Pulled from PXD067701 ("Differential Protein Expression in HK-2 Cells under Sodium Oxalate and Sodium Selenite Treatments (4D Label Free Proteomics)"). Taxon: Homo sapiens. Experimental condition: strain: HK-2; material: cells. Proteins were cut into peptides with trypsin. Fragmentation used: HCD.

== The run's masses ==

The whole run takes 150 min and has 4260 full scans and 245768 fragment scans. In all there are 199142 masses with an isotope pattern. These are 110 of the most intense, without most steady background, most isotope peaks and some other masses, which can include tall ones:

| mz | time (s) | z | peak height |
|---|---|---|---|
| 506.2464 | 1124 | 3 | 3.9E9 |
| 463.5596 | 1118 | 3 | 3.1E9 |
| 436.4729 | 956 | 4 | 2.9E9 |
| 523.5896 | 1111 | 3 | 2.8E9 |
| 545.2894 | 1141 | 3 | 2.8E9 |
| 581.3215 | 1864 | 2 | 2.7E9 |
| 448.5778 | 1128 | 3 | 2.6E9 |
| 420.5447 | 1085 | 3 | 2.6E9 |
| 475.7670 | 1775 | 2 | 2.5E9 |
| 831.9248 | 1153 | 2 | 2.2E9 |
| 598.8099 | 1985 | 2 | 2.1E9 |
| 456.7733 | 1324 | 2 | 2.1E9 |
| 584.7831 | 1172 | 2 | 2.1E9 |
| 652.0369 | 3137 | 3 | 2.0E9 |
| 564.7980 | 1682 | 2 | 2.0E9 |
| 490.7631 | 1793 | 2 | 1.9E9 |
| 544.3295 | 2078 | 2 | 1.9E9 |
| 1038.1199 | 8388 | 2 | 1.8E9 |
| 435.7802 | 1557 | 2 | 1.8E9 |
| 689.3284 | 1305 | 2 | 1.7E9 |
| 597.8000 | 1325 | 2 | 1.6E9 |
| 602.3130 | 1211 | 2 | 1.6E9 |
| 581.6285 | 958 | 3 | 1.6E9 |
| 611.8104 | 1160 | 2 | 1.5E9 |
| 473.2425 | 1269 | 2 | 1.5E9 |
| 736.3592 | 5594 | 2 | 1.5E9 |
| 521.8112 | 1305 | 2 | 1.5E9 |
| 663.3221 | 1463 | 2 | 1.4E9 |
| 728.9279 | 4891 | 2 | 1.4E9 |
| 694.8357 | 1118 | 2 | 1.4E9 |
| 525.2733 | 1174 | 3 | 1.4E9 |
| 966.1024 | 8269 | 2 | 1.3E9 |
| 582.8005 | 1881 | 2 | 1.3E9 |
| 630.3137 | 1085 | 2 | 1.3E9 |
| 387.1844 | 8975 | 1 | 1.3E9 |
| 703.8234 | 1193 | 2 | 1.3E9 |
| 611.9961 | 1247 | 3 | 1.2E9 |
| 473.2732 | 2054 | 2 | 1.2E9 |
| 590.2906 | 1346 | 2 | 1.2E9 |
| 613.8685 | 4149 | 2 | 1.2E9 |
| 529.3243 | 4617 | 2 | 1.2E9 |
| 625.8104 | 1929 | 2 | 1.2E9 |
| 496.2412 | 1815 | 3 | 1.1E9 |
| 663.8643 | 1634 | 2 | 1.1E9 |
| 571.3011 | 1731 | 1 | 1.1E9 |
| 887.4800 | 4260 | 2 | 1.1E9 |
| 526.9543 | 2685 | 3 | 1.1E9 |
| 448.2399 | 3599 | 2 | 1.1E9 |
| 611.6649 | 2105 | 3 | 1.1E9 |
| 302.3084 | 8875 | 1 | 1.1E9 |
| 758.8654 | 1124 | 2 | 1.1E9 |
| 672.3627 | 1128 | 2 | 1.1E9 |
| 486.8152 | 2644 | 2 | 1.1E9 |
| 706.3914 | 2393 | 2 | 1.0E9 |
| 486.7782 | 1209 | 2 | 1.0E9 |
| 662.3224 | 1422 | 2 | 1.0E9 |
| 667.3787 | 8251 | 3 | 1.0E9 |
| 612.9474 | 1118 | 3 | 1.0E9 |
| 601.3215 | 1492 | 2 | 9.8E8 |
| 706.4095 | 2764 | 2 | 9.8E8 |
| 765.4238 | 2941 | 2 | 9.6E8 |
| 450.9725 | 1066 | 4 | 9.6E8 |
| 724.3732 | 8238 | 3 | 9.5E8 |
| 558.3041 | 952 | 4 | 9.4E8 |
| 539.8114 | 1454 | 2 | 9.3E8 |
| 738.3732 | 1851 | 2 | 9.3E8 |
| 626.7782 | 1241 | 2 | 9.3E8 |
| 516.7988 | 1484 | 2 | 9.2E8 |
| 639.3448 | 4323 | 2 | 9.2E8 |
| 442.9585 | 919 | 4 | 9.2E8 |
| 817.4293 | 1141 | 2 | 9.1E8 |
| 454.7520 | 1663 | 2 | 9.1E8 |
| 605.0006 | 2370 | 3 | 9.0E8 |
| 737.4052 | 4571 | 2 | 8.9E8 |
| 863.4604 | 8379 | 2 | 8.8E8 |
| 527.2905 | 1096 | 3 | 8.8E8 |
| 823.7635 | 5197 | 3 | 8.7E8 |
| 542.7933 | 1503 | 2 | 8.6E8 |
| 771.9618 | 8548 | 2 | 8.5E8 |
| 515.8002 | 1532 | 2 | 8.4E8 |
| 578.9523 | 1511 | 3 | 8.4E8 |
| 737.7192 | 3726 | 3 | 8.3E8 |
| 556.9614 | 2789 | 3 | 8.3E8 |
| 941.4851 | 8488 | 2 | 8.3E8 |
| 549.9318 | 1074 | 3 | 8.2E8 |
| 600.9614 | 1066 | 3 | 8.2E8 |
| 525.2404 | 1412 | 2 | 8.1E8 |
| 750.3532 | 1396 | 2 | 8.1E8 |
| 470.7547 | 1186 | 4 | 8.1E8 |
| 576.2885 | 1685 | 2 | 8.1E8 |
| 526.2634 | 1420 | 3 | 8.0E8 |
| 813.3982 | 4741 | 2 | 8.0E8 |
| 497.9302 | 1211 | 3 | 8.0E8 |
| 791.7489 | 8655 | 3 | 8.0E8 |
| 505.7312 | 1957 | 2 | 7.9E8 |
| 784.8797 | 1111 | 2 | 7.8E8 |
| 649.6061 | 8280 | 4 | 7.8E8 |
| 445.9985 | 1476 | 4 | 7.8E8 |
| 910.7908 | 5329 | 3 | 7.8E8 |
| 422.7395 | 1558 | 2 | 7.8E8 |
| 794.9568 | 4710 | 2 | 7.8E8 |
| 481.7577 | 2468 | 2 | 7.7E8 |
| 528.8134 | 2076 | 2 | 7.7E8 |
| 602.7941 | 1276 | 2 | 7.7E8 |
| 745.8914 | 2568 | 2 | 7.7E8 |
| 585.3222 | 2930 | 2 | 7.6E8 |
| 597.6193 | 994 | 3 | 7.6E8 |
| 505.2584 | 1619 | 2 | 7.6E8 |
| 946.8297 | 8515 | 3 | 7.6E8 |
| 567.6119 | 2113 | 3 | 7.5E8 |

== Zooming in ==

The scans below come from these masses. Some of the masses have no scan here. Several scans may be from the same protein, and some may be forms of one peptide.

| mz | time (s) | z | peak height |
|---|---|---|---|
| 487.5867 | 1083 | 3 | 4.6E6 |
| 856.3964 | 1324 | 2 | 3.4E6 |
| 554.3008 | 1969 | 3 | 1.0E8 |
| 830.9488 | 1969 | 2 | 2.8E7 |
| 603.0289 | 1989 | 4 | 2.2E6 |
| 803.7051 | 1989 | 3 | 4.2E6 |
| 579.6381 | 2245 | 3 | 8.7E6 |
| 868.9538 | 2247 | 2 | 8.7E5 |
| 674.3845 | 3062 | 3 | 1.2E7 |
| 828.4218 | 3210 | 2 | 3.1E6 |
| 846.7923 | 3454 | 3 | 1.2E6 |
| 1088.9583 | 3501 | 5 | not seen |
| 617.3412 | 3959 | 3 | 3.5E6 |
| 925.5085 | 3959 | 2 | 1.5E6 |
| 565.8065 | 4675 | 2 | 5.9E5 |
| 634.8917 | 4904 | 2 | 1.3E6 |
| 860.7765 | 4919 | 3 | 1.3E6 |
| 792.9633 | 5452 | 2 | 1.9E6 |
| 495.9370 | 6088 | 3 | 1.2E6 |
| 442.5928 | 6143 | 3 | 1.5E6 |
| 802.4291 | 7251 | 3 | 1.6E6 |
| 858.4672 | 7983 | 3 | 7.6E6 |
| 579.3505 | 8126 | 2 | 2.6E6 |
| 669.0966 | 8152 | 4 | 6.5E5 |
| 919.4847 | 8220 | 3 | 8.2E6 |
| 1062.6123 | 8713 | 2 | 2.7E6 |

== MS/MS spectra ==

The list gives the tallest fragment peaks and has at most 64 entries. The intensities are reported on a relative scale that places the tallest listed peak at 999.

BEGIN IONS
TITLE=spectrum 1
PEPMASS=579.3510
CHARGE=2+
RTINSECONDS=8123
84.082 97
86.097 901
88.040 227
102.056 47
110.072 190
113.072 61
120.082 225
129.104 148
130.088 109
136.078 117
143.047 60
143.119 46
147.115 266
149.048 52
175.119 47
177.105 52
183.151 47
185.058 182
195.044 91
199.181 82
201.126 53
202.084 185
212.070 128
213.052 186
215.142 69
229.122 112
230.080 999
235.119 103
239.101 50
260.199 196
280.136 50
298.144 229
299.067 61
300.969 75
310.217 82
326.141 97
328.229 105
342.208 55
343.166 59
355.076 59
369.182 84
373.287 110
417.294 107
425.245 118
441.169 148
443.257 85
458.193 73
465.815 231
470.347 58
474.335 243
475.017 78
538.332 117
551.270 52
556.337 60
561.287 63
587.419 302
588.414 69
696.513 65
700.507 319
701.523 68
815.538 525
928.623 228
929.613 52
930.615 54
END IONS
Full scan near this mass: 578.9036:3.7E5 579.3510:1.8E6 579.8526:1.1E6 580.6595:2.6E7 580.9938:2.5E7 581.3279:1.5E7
Fragment ions: y1 at 147.115 | y2 at 260.199 | y3 at 373.287 | y4 at 474.335 | y5 at 587.419 | y6 at 700.507 | y7 at 815.538 | y8 at 928.623 | b2 at 230.080 | b3 at 343.166 | b4 at 458.193 | y1-H2O at 129.104 | y1-NH3 at 130.088 | b2-H2O at 212.070 | b2-NH3 at 213.052 | b3-NH3 at 326.141 | b4-NH3 at 441.169 | a1 at 88.040 | a2 at 202.084 | internal-LD-CO at 201.126 | internal-LT at 215.142 | internal-LD at 229.122 | internal-ILT-H2O at 310.217 | internal-ILT at 328.229 | internal-LDI at 342.208 | internal-DILT at 443.257 | immonium K-NH3 at 84.082 | immonium L/I at 86.097
Peptide: DNLDILTLLK
Confidence: 99%

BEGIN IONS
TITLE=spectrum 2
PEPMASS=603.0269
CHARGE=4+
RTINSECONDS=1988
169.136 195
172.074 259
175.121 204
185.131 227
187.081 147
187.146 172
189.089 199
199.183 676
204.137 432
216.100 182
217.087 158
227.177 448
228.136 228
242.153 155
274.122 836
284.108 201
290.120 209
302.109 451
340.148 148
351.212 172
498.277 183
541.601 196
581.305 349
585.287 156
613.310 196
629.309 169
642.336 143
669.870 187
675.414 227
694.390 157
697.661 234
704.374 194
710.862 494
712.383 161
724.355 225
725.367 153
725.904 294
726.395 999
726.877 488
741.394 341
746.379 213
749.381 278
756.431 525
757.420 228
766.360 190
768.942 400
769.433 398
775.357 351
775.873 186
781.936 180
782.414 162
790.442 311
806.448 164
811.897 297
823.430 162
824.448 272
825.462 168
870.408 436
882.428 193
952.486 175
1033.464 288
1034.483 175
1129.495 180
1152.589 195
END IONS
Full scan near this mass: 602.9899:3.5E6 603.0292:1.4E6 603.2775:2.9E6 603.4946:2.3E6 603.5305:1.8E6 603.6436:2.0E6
Fragment ions: y2 at 204.137 | y10 at 1129.495 | y11(2+) at 629.309 | y13(2+) at 775.357 | y15(2+) at 882.428 | b2 at 302.109 | y13-H2O(2+) at 766.360 | b2-H2O at 284.108 | a2 at 274.122
Peptide: DWQSETIEYKDDQDMHALGK
Confidence: 90%

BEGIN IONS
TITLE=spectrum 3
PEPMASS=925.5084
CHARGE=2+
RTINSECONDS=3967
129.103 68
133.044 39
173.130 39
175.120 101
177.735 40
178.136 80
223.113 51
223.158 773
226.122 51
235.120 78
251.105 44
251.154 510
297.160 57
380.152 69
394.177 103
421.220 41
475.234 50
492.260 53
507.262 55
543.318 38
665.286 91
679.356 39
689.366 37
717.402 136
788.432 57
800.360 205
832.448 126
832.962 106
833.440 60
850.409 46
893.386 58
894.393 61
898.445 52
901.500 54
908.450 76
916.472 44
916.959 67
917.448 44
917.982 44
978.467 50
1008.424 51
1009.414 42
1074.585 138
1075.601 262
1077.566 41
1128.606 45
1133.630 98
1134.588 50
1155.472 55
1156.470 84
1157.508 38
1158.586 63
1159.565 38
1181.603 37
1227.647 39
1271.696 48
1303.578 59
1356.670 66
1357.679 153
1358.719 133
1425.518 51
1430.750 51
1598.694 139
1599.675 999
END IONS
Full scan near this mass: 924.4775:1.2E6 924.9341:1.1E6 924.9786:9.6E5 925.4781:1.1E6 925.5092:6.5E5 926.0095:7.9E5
Fragment ions: y3 at 394.177 | y4 at 507.262 | y6 at 717.402 | y7 at 788.432 | y11 at 1271.696 | y12 at 1358.719 | y15(2+) at 832.448 | b4 at 421.220 | b5 at 492.260 | b9(2+) at 475.234 | y1-H2O at 129.103 | immonium C(cam) at 133.044
Peptide: VSPHASLQELAPIIC(+57.02)SK
Confidence: 90%

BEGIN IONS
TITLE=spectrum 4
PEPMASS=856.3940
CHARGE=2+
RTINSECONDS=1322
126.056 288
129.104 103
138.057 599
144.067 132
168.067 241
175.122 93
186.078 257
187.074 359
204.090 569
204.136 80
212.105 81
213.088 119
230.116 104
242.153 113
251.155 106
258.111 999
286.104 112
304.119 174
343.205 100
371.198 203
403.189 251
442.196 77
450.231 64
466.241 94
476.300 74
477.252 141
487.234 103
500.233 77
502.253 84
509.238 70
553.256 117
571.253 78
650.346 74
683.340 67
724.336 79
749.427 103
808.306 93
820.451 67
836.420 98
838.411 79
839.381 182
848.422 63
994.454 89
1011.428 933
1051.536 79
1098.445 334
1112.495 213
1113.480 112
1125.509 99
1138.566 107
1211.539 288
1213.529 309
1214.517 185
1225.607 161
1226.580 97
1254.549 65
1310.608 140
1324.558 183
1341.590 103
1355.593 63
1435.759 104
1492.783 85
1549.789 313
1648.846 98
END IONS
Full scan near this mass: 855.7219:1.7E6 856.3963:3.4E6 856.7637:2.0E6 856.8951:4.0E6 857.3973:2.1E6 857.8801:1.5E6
Fragment ions: y2 at 204.136 | y9 at 1011.428 | y11 at 1213.529 | y12 at 1341.590 | b2 at 187.074 | b3 at 258.111 | b4 at 371.198 | y1-H2O at 129.104 | y12-NH3 at 1324.558 | b7-H2O at 683.340 | a3 at 230.116
Peptide: DAAIQTTPSC(+57.02)NSFDGK
Confidence: 90%

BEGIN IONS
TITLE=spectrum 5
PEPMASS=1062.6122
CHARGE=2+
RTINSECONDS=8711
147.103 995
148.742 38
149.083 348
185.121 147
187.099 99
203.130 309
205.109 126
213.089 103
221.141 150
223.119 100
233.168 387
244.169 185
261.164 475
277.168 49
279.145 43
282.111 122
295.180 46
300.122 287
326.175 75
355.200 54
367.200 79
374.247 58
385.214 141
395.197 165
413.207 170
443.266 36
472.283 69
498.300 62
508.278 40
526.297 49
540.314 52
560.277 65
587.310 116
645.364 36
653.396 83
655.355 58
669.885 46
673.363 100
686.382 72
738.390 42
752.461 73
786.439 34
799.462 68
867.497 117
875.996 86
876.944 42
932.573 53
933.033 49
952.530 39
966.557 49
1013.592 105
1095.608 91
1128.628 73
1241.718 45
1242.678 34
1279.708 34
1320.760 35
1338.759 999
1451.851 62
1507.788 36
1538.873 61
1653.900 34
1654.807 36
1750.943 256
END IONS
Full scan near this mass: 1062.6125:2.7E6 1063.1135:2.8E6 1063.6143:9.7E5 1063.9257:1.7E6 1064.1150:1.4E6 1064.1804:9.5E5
Fragment ions: y2 at 244.169 | y4 at 472.283 | y5 at 587.310 | y6 at 686.382 | y7 at 799.462 | y9 at 1013.592 | y10 at 1128.628 | y11 at 1241.718 | y12 at 1338.759 | y12(2+) at 669.885 | y13 at 1451.851 | y14 at 1538.873 | y15 at 1653.900 | y16 at 1750.943 | y16(2+) at 875.996 | b2 at 261.164 | b3 at 374.247 | b6 at 673.363 | b7 at 786.439 | y3-H2O at 355.200 | y9-H2O(2+) at 498.300 | y12-H2O at 1320.760 | b6-H2O at 655.355 | a2 at 233.168 | a6 at 645.364 | internal-PD at 213.089 | internal-PDS-H2O at 282.111 | internal-PDS at 300.122 | internal-LPD at 326.175 | internal-LPDS at 413.207 | internal-PLDTLL at 653.396
Peptide: FILPDSLPLDTLLVDVEPK
Confidence: 99%

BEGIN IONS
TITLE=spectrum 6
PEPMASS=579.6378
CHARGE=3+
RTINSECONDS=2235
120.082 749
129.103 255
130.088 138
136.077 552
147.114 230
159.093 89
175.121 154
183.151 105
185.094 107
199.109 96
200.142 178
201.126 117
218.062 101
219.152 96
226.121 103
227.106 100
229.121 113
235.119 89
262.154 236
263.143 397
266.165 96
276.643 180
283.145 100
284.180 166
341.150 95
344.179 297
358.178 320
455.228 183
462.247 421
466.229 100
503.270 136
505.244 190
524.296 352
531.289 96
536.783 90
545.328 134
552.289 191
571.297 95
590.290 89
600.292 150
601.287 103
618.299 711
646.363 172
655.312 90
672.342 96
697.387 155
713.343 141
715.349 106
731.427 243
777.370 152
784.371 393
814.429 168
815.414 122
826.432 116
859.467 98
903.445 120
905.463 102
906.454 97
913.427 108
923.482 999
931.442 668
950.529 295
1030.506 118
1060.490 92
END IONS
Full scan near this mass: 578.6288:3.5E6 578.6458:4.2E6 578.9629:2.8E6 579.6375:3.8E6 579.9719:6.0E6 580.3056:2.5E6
Fragment ions: y1 at 147.114 | y5 at 697.387 | y6 at 826.432 | y7 at 923.482 | y7(2+) at 462.247 | b4 at 455.228 | b5 at 618.299 | b6 at 715.349 | b6(2+) at 358.178 | b7 at 814.429 | y1-H2O at 129.103 | y1-NH3 at 130.088 | y2-H2O at 266.165 | y7-H2O at 905.463 | y7-NH3 at 906.454 | y8-NH3(2+) at 503.270 | b5-H2O at 600.292 | a2 at 185.094 | internal-PEN at 341.150 | immonium Y at 136.077 | immonium W at 159.093
Peptide: DPNKYPVPENWLHK
Confidence: 99%

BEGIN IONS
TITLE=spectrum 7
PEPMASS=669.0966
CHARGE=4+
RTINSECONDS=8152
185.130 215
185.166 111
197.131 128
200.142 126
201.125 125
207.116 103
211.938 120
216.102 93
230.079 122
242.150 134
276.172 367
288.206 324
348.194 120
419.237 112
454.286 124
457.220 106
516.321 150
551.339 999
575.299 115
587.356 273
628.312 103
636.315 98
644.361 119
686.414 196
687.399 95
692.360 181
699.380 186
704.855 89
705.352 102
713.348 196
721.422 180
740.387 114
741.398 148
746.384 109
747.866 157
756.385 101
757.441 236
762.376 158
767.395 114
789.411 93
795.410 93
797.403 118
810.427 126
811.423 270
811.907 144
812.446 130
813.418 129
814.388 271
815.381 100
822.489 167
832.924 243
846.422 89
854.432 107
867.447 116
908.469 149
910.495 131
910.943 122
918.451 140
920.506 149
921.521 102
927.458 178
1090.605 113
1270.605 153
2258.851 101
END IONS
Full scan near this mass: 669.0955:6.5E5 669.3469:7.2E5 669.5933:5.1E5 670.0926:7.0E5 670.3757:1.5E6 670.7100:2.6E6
Fragment ions: y5 at 628.312 | y7 at 814.388 | y8 at 927.458 | y11 at 1270.605 | y12(2+) at 692.360 | y13(2+) at 756.385 | b2 at 185.130 | b3 at 348.194 | b4 at 419.237 | b7 at 789.411 | b8 at 918.451 | y13-NH3(2+) at 747.866
Peptide: ALYALQEEMLQLSQQLDASEQHK
Confidence: 90%

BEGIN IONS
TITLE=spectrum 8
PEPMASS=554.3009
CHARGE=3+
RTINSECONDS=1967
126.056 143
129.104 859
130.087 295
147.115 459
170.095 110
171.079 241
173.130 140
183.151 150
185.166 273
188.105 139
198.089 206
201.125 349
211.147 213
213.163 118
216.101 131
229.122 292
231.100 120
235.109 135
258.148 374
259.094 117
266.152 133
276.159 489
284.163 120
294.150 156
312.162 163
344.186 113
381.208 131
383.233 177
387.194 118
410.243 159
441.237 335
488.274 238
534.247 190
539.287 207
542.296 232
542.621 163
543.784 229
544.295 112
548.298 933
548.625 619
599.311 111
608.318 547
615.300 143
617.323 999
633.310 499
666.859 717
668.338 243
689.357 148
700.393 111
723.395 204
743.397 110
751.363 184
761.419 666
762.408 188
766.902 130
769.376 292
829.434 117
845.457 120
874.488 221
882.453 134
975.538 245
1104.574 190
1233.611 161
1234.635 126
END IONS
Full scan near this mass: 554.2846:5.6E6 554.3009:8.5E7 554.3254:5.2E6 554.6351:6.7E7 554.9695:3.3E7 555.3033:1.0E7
Fragment ions: y1 at 147.115 | y2 at 276.159 | y6 at 761.419 | y6(2+) at 381.208 | y7 at 874.488 | y11(2+) at 666.859 | y12(2+) at 723.395 | y13(2+) at 766.902 | b2 at 216.101 | y1-H2O at 129.104 | y1-NH3 at 130.087 | y2-H2O at 258.148 | y6-H2O at 743.397 | b2-H2O at 198.089 | b3-NH3 at 312.162 | b7-H2O at 769.376 | b8-H2O at 882.453 | a2 at 188.105 | precursor-H2O(3+) at 548.298 | precursor-NH3(3+) at 548.625
Peptide: QSISELELEDKLEK
Confidence: 99%

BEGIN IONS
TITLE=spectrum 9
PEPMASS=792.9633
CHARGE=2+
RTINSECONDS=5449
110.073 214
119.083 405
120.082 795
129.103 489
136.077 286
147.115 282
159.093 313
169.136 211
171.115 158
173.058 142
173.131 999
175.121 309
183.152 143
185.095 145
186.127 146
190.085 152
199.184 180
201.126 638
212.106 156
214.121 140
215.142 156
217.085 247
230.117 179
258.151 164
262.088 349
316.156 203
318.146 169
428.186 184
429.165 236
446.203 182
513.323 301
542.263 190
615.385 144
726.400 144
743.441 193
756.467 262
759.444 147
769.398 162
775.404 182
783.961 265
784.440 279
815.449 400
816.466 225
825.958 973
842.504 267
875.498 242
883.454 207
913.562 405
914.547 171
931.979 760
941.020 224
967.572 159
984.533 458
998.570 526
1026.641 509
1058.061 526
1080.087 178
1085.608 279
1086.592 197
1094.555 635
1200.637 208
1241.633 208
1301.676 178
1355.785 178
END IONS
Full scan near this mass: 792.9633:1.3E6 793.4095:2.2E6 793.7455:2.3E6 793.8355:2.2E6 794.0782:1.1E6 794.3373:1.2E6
Fragment ions: y1 at 147.115 | y5 at 615.385 | y6 at 743.441 | y7 at 842.504 | y8 at 913.562 | y9 at 1026.641 | y12 at 1355.785 | b2 at 230.117 | y1-H2O at 129.103 | y2-NH3 at 258.151 | b2-H2O at 212.106 | b4-H2O at 428.186 | b4-NH3 at 429.165 | precursor-H2O(2+) at 783.961 | precursor-NH3(2+) at 784.440
Peptide: QTSEILAVQNLLQK
Confidence: 99%
Another precursor seems to contribute: GLLTDSPAATVLAEAR, 2+, precursor 792.94. Ions: b2 at 171.115 | y1 at 175.121 | y7 at 759.444 | y10 at 998.570 | y11 at 1085.608 | y12 at 1200.637 | y13 at 1301.676

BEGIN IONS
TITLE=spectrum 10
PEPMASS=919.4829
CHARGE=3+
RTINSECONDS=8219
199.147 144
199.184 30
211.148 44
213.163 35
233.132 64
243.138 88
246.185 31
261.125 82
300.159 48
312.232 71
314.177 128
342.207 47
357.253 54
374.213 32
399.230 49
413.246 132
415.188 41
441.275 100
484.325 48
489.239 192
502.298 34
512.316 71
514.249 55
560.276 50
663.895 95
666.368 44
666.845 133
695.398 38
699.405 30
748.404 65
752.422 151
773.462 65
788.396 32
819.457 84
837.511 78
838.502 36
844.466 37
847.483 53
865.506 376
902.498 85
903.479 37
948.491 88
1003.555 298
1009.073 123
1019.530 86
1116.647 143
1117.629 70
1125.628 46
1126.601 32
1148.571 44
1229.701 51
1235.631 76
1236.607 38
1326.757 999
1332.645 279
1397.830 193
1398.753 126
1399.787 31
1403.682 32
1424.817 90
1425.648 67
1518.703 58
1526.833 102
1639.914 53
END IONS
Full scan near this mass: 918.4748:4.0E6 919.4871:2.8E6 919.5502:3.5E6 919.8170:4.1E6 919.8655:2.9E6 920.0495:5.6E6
Fragment ions: y2 at 246.185 | y7 at 748.404 | y8 at 819.457 | y9 at 948.491 | y10 at 1019.530 | y11 at 1148.571 | y13 at 1332.645 | y13(2+) at 666.845 | y14 at 1403.682 | y15 at 1518.703 | b6 at 695.398 | b7 at 752.422 | b8 at 865.506 | b10 at 1125.628 | y5-NH3 at 484.325 | b8-H2O at 847.483 | a8 at 837.511 | internal-LDA at 300.159 | internal-IPY at 374.213 | internal-PYLD at 489.239 | internal-PYLDA at 560.276
Peptide: HLLSLMGIPYLDAPSEAEASC(+57.02)AALVK
Confidence: 90%

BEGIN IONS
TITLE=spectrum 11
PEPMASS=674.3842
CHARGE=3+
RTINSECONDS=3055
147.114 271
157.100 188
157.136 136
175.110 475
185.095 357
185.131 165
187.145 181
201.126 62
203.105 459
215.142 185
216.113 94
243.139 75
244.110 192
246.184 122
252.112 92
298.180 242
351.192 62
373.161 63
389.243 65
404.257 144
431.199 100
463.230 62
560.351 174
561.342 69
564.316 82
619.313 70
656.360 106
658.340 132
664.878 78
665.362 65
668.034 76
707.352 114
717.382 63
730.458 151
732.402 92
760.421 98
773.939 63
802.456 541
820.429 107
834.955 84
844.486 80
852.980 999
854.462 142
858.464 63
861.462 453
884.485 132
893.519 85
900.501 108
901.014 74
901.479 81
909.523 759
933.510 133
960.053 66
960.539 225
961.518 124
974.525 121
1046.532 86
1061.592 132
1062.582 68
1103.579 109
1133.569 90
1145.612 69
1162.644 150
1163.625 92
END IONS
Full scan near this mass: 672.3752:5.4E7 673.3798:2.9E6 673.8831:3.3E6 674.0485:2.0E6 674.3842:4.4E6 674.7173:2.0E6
Fragment ions: none
Peptide: not identified

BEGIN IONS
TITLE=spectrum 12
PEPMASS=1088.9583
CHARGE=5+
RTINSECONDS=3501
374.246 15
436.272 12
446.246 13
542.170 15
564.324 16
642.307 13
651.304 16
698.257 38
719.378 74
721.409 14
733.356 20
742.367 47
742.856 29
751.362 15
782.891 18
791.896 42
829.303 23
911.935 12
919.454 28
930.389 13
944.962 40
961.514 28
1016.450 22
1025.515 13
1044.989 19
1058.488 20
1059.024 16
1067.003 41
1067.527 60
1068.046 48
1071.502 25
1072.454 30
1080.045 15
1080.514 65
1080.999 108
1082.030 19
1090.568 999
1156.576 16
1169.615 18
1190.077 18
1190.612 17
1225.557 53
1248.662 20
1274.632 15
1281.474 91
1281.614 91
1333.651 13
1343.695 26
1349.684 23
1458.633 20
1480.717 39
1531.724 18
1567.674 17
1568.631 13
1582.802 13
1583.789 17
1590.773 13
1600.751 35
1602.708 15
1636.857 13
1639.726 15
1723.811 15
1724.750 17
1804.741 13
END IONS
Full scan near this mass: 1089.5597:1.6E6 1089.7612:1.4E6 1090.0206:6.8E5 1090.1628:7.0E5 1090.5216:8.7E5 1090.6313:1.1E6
Fragment ions: none
Peptide: no peptide assigned

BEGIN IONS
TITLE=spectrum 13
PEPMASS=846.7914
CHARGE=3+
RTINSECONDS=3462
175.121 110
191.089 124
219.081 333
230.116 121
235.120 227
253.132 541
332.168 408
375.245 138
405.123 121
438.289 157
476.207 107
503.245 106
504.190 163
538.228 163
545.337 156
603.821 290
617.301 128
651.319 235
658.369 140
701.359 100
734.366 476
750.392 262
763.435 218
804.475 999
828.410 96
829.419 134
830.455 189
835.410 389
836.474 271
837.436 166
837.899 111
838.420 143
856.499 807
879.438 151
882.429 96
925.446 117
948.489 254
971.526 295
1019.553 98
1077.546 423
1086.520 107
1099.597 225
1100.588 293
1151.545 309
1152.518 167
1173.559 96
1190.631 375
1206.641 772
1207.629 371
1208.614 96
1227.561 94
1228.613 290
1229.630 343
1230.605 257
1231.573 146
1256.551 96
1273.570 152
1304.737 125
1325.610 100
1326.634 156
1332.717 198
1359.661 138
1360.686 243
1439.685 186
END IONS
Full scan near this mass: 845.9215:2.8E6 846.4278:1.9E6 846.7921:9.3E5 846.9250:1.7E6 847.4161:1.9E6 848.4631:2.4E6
Fragment ions: y1 at 175.121 | y10 at 1206.641 | y10(2+) at 603.821 | b4 at 438.289 | b7 at 763.435 | b13 at 1332.717 | b16-NH3(2+) at 828.410 | a13 at 1304.737
Peptide: RAPLPPMPASQSVPQDLAHIQER
Confidence: 45%

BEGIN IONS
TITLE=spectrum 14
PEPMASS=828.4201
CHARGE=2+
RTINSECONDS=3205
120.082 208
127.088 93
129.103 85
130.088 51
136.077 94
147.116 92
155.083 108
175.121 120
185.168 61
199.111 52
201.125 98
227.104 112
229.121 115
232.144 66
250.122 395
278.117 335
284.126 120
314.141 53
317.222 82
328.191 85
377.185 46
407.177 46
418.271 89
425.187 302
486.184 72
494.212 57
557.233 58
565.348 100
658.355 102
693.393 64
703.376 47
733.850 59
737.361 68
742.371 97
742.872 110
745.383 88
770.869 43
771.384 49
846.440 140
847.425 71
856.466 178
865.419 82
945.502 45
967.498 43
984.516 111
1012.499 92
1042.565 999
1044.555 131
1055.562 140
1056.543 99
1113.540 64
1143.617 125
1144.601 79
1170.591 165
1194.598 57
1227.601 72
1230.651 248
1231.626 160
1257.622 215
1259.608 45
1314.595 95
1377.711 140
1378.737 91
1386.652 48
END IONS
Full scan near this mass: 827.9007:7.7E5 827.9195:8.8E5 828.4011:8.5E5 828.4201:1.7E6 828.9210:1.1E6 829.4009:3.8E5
Fragment ions: y1 at 175.121 | y6 at 737.361 | y7 at 865.419 | y8 at 1012.499 | y9 at 1113.540 | y10 at 1227.601 | y11 at 1314.595 | b2 at 229.121 | y7-H2O at 847.425 | a2 at 201.125 | immonium F at 120.082
Peptide: EVLSNTFQFTNEAR
Confidence: 90%

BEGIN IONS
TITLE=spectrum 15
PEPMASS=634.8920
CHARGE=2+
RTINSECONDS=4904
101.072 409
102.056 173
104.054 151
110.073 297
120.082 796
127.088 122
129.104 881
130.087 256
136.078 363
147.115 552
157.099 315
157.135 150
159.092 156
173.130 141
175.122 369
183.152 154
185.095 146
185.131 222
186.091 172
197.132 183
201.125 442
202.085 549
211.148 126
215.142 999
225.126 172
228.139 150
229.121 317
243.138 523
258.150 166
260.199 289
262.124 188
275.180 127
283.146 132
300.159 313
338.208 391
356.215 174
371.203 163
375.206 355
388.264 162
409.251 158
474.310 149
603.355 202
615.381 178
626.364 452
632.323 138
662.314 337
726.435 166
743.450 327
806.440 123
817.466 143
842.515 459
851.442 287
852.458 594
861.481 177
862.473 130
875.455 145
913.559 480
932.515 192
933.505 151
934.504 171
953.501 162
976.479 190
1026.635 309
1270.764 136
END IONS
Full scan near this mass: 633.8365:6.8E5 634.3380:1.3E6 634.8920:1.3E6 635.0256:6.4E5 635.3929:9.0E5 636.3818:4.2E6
Compared with scan 9, this peptide measures about 316.14 Da lighter. Recurring here: that scan's y1, y5, y6, y7, y8 and y9.
Fragment ions: y1 at 147.115 | y3 at 388.264 | y5 at 615.381 | y6 at 743.450 | y7 at 842.515 | y8 at 913.559 | y9 at 1026.635 | b2 at 243.138 | b3 at 356.215 | y1-H2O at 129.104 | y1-NH3 at 130.087 | y2-NH3 at 258.150 | y6-NH3 at 726.435 | b2-H2O at 225.126 | b3-H2O at 338.208 | b4-H2O at 409.251 | a1 at 102.056 | a2 at 215.142 | precursor-NH3(2+) at 626.364 | immonium Q at 101.072
Peptide: EILAVQNLLQK
Confidence: 99%

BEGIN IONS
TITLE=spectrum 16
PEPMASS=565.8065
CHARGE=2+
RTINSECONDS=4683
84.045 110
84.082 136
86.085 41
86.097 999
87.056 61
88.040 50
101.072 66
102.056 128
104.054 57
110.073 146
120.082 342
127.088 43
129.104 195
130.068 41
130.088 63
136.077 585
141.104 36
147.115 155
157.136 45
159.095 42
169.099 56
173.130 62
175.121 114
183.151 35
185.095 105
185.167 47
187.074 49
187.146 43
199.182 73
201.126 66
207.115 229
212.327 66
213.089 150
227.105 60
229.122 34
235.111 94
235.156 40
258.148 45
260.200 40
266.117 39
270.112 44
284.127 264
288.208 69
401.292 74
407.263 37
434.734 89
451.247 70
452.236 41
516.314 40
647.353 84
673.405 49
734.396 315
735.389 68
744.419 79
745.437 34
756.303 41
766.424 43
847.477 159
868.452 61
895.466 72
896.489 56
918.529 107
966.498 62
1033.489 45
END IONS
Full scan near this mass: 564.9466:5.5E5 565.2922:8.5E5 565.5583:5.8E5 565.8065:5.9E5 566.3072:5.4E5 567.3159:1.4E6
Fragment ions: y1 at 175.121 | y2 at 288.208 | y3 at 401.292 | y4 at 516.314 | y5 at 647.353 | y6 at 734.396 | y7 at 847.477 | y8 at 918.529 | b2 at 213.089 | b3 at 284.127 | y8-NH3(2+) at 451.247 | b3-H2O at 266.117 | a1 at 88.040 | a2 at 185.095 | immonium L/I at 86.097 | immonium M at 104.054
Peptide: DPAISMDLLR
Confidence: 99%

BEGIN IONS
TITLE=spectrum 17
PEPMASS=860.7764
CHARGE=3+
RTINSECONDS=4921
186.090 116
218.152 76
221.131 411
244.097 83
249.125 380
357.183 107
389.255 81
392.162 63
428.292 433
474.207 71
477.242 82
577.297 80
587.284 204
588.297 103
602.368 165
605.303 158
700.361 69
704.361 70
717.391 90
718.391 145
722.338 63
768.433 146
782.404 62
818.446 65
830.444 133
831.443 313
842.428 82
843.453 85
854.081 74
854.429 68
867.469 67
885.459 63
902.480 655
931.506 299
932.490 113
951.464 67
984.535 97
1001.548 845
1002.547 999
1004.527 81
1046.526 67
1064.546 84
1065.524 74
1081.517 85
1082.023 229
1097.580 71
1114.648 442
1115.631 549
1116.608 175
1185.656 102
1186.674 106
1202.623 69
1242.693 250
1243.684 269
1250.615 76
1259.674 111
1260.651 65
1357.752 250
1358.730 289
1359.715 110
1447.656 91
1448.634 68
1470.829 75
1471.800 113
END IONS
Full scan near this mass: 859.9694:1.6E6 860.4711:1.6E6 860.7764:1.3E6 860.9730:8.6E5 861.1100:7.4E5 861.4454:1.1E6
Fragment ions: y2 at 218.152 | y4 at 428.292 | y7 at 830.444 | y8 at 931.506 | y9 at 1002.547 | y10 at 1115.631 | y12 at 1259.674 | b2 at 186.090 | b16 at 1250.615 | y9-H2O at 984.535 | y11-NH3 at 1185.656 | b10-H2O at 722.338 | b14-H2O at 1046.526 | b19-H2O at 1447.656 | b19-NH3 at 1448.634 | internal-GLGE at 357.183
Peptide: GQAGGGGPGTGPGLGEAGSLATC(+57.02)ELPLAK
Confidence: 90%

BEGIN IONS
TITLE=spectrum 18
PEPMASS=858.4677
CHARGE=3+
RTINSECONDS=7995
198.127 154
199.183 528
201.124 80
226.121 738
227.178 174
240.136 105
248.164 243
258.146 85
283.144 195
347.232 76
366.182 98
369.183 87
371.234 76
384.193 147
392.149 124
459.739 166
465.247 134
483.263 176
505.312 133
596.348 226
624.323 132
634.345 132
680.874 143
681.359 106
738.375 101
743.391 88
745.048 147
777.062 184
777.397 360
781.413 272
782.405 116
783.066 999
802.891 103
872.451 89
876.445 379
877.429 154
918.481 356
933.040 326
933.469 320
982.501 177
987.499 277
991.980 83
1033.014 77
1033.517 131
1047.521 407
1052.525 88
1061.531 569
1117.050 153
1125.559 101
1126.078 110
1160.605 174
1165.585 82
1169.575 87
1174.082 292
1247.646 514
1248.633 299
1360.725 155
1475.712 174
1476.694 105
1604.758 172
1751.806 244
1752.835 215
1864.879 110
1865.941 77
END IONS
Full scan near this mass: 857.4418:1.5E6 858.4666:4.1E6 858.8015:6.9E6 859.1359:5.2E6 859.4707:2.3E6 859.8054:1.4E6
Fragment ions: y2 at 248.164 | y3 at 347.232 | y6 at 634.345 | y7 at 781.413 | y8 at 918.481 | y8(2+) at 459.739 | y9 at 1047.521 | y10 at 1160.605 | y11 at 1247.646 | y11(2+) at 624.323 | y12 at 1360.725 | y12(2+) at 680.874 | y13 at 1475.712 | y13(2+) at 738.375 | y14 at 1604.758 | y14(2+) at 802.891 | y15(2+) at 876.445 | y17(2+) at 982.501 | y18(2+) at 1033.014 | y19(2+) at 1061.531 | y20(2+) at 1125.559 | y21(2+) at 1174.082 | y21(3+) at 783.066 | b2 at 227.178 | y19-H2O(2+) at 1052.525 | y20-NH3(2+) at 1117.050 | y21-NH3(2+) at 1165.585 | a2 at 199.183 | internal-PQ-CO at 198.127 | internal-TV at 201.124 | internal-PQ at 226.121 | internal-GTV-H2O at 240.136 | internal-GTV at 258.146 | internal-PQG at 283.144 | internal-GTVI at 371.234 | internal-PQGT at 384.193 | internal-FED at 392.149 | internal-PQGTV at 483.263 | y18(2+) isotope at 1033.517
Peptide: LLPQGTVIFEDISIEHFEGTVTK
Confidence: 99%

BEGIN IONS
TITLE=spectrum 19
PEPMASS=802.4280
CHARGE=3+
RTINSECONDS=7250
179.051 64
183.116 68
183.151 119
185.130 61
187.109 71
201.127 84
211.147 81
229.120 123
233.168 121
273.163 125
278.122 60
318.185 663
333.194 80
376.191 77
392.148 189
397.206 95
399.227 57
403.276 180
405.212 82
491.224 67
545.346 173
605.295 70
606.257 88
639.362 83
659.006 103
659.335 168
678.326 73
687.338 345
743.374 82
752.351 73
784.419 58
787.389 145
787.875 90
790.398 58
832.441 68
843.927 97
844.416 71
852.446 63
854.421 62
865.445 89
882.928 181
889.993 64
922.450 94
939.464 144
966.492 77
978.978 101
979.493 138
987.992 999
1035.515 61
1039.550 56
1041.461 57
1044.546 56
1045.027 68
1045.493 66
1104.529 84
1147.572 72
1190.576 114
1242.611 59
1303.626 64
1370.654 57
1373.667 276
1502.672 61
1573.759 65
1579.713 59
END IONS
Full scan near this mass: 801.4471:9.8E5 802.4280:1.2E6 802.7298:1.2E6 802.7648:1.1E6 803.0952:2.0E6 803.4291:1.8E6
Fragment ions: y4 at 405.212 | y6 at 605.295 | y7 at 752.351 | y8 at 865.445 | y9 at 966.492 | y11 at 1190.576 | y16(2+) at 854.421 | y17(2+) at 882.928 | y18(2+) at 939.464 | y19(2+) at 987.992 | b3 at 318.185 | b20(2+) at 1044.546 | y13-NH3 at 1373.667 | y13-NH3(2+) at 687.338 | y19-H2O(2+) at 978.978 | y19-NH3(2+) at 979.493 | b20-H2O(2+) at 1035.515 | internal-IP-CO at 183.151 | internal-IP at 211.147
Peptide: IGFIPLGETSSLSHTLFAESGNK
Confidence: 99%

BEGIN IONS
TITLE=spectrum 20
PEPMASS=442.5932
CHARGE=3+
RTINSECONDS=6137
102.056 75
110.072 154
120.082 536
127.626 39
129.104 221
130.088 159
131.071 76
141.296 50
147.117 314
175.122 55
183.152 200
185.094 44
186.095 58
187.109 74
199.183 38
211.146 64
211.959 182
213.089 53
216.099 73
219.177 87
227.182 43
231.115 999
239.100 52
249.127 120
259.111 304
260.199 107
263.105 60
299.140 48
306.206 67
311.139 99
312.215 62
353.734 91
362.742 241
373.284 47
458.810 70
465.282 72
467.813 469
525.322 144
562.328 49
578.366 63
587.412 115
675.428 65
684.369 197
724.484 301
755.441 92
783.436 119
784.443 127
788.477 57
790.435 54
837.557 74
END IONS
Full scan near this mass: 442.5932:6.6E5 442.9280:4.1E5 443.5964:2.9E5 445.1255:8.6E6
Fragment ions: y2 at 260.199 | y3 at 373.284 | y5 at 587.412 | y6 at 724.484 | y6(2+) at 362.742 | y7 at 837.557 | y8(2+) at 467.813 | y9(2+) at 525.322 | y1-H2O at 129.104 | y1-NH3 at 130.088 | y6-H2O(2+) at 353.734 | y8-H2O(2+) at 458.810 | b2-H2O at 259.111 | a1 at 102.056 | a2 at 249.127 | internal-PL-CO at 183.152 | internal-DP-CO at 185.094 | internal-PL at 211.146 | internal-DP at 213.089 | internal-FD at 263.105 | internal-LHTL at 465.282 | internal-PLHTLL at 675.428 | immonium H at 110.072 | immonium F at 120.082
Peptide: EFDPLHTLLLK
Confidence: 99%

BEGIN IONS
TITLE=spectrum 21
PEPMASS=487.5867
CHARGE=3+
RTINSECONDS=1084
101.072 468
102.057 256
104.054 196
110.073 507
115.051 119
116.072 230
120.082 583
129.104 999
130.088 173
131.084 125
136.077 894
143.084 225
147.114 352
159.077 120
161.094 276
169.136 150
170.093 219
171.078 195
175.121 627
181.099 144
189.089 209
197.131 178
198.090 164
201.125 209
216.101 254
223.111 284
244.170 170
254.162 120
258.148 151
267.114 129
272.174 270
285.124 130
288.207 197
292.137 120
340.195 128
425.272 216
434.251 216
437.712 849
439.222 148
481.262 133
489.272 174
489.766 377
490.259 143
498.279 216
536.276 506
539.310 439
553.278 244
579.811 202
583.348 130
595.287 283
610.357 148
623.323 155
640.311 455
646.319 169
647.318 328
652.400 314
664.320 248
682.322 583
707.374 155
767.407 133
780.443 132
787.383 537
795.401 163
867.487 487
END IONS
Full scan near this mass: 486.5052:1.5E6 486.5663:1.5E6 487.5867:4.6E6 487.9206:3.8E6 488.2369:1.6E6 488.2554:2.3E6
Fragment ions: y1 at 175.121 | y2 at 288.207 | y3 at 425.272 | y4 at 539.310 | y5 at 652.400 | y6 at 780.443 | y7 at 867.487 | y7(2+) at 434.251 | y8(2+) at 498.279 | y9(2+) at 579.811 | y10(2+) at 623.323 | b2 at 115.051 | b3 at 216.101 | y8-H2O(2+) at 489.272 | y8-NH3(2+) at 489.766 | b3-H2O at 198.090 | b4-H2O at 285.124 | immonium Q at 101.072 | immonium H at 110.073 | immonium Y at 136.077
Peptide: GGTSYQSQINHIR
Confidence: 99%

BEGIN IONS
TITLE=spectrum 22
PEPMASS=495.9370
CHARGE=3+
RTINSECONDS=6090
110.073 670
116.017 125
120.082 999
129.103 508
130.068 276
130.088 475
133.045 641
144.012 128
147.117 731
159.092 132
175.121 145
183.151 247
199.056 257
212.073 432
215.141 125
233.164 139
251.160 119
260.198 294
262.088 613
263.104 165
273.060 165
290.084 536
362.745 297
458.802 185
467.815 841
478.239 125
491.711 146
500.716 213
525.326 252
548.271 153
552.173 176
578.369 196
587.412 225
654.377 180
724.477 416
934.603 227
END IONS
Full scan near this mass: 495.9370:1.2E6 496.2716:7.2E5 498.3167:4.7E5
Compared with scan 20, the neutral mass is about 160.03 Da heavier. Shared peaks include scan 20's y2, y5, y6, y6(2+), y8(2+) and y9(2+).
Fragment ions: y2 at 260.198 | y5 at 587.412 | y6 at 724.477 | y6(2+) at 362.745 | y8 at 934.603 | y8(2+) at 467.815 | y9(2+) at 525.326 | b2 at 290.084 | b4 at 552.173 | b8(2+) at 500.716 | y1-H2O at 129.103 | y1-NH3 at 130.088 | y8-H2O(2+) at 458.802 | y11-H2O(2+) at 654.377 | b8-H2O(2+) at 491.711 | a1 at 133.045 | a2 at 262.088 | internal-TL at 215.141 | internal-FD at 263.104 | immonium H at 110.073 | immonium F at 120.082
Peptide: C(+57.02)EFDPLHTLLLK
Confidence: 99%

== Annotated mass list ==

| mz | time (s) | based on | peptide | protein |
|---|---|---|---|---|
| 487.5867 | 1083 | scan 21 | GGTSYQSQINHIR | DDX50 |
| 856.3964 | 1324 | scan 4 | DAAIQTTPSC(+57.02)NSFDGK | COBLL1 |
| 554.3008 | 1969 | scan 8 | QSISELELEDKLEK | POLE2 |
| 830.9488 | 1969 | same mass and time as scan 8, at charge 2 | QSISELELEDKLEK | POLE2 |
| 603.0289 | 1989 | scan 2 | DWQSETIEYKDDQDMHALGK | COBLL1 |
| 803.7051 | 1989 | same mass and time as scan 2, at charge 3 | DWQSETIEYKDDQDMHALGK | COBLL1 |
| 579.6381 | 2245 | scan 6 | DPNKYPVPENWLHK | FEN1 |
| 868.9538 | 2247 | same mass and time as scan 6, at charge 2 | DPNKYPVPENWLHK | FEN1 |
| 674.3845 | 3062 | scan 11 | no label | - |
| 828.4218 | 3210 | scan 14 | EVLSNTFQFTNEAR | CSDE1 |
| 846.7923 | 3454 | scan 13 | RAPLPPMPASQSVPQDLAHIQER (only a guess) | COBLL1, if the peptide is right |
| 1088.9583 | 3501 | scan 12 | no label | - |
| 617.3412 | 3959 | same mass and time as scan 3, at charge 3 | VSPHASLQELAPIIC(+57.02)SK | COBLL1 |
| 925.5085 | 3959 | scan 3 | VSPHASLQELAPIIC(+57.02)SK | COBLL1 |
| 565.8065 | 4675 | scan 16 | DPAISMDLLR | DNTTIP1 |
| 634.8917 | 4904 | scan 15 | EILAVQNLLQK | UACA |
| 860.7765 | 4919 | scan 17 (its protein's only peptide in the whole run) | GQAGGGGPGTGPGLGEAGSLATC(+57.02)ELPLAK | MSRB2 (rests on one peptide) |
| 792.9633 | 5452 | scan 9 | QTSEILAVQNLLQK | UACA |
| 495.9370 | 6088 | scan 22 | C(+57.02)EFDPLHTLLLK | COBLL1 |
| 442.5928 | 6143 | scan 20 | EFDPLHTLLLK | COBLL1 |
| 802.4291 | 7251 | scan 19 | IGFIPLGETSSLSHTLFAESGNK | AGK |
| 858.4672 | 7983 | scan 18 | LLPQGTVIFEDISIEHFEGTVTK | CSDE1 |
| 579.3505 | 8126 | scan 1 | DNLDILTLLK | UACA |
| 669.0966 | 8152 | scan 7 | ALYALQEEMLQLSQQLDASEQHK | GLE1 |
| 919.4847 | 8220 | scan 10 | HLLSLMGIPYLDAPSEAEASC(+57.02)AALVK | FEN1 |
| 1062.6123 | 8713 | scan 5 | FILPDSLPLDTLLVDVEPK | SNRPD1 |

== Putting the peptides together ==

- Scans 1, 9 and 15: 3 peptides of Uveal autoantigen with coiled-coil domains and ankyrin repeats (UACA, Q9BZF9). These scans cover residues 244-253 and 1096-1109 of its 1416 residues.
- Scans 2, 3, 4, 20 and 22: 5 peptides of Cordon-bleu protein-like 1 (COBLL1, Q53SF7). These scans cover residues 163-191, 601-616 and 747-766 of its 1128 residues. Scan 13 may belong here too.
- Scans 6 and 10: 2 peptides of Flap endonuclease 1 (FEN1, P39748). These scans cover residues 143-168 and 264-277 of its 380 residues.
- Scans 14 and 18: 2 peptides of Cold shock domain-containing protein E1 (CSDE1, O75534). These scans cover residues 247-269 and 335-348 of its 798 residues.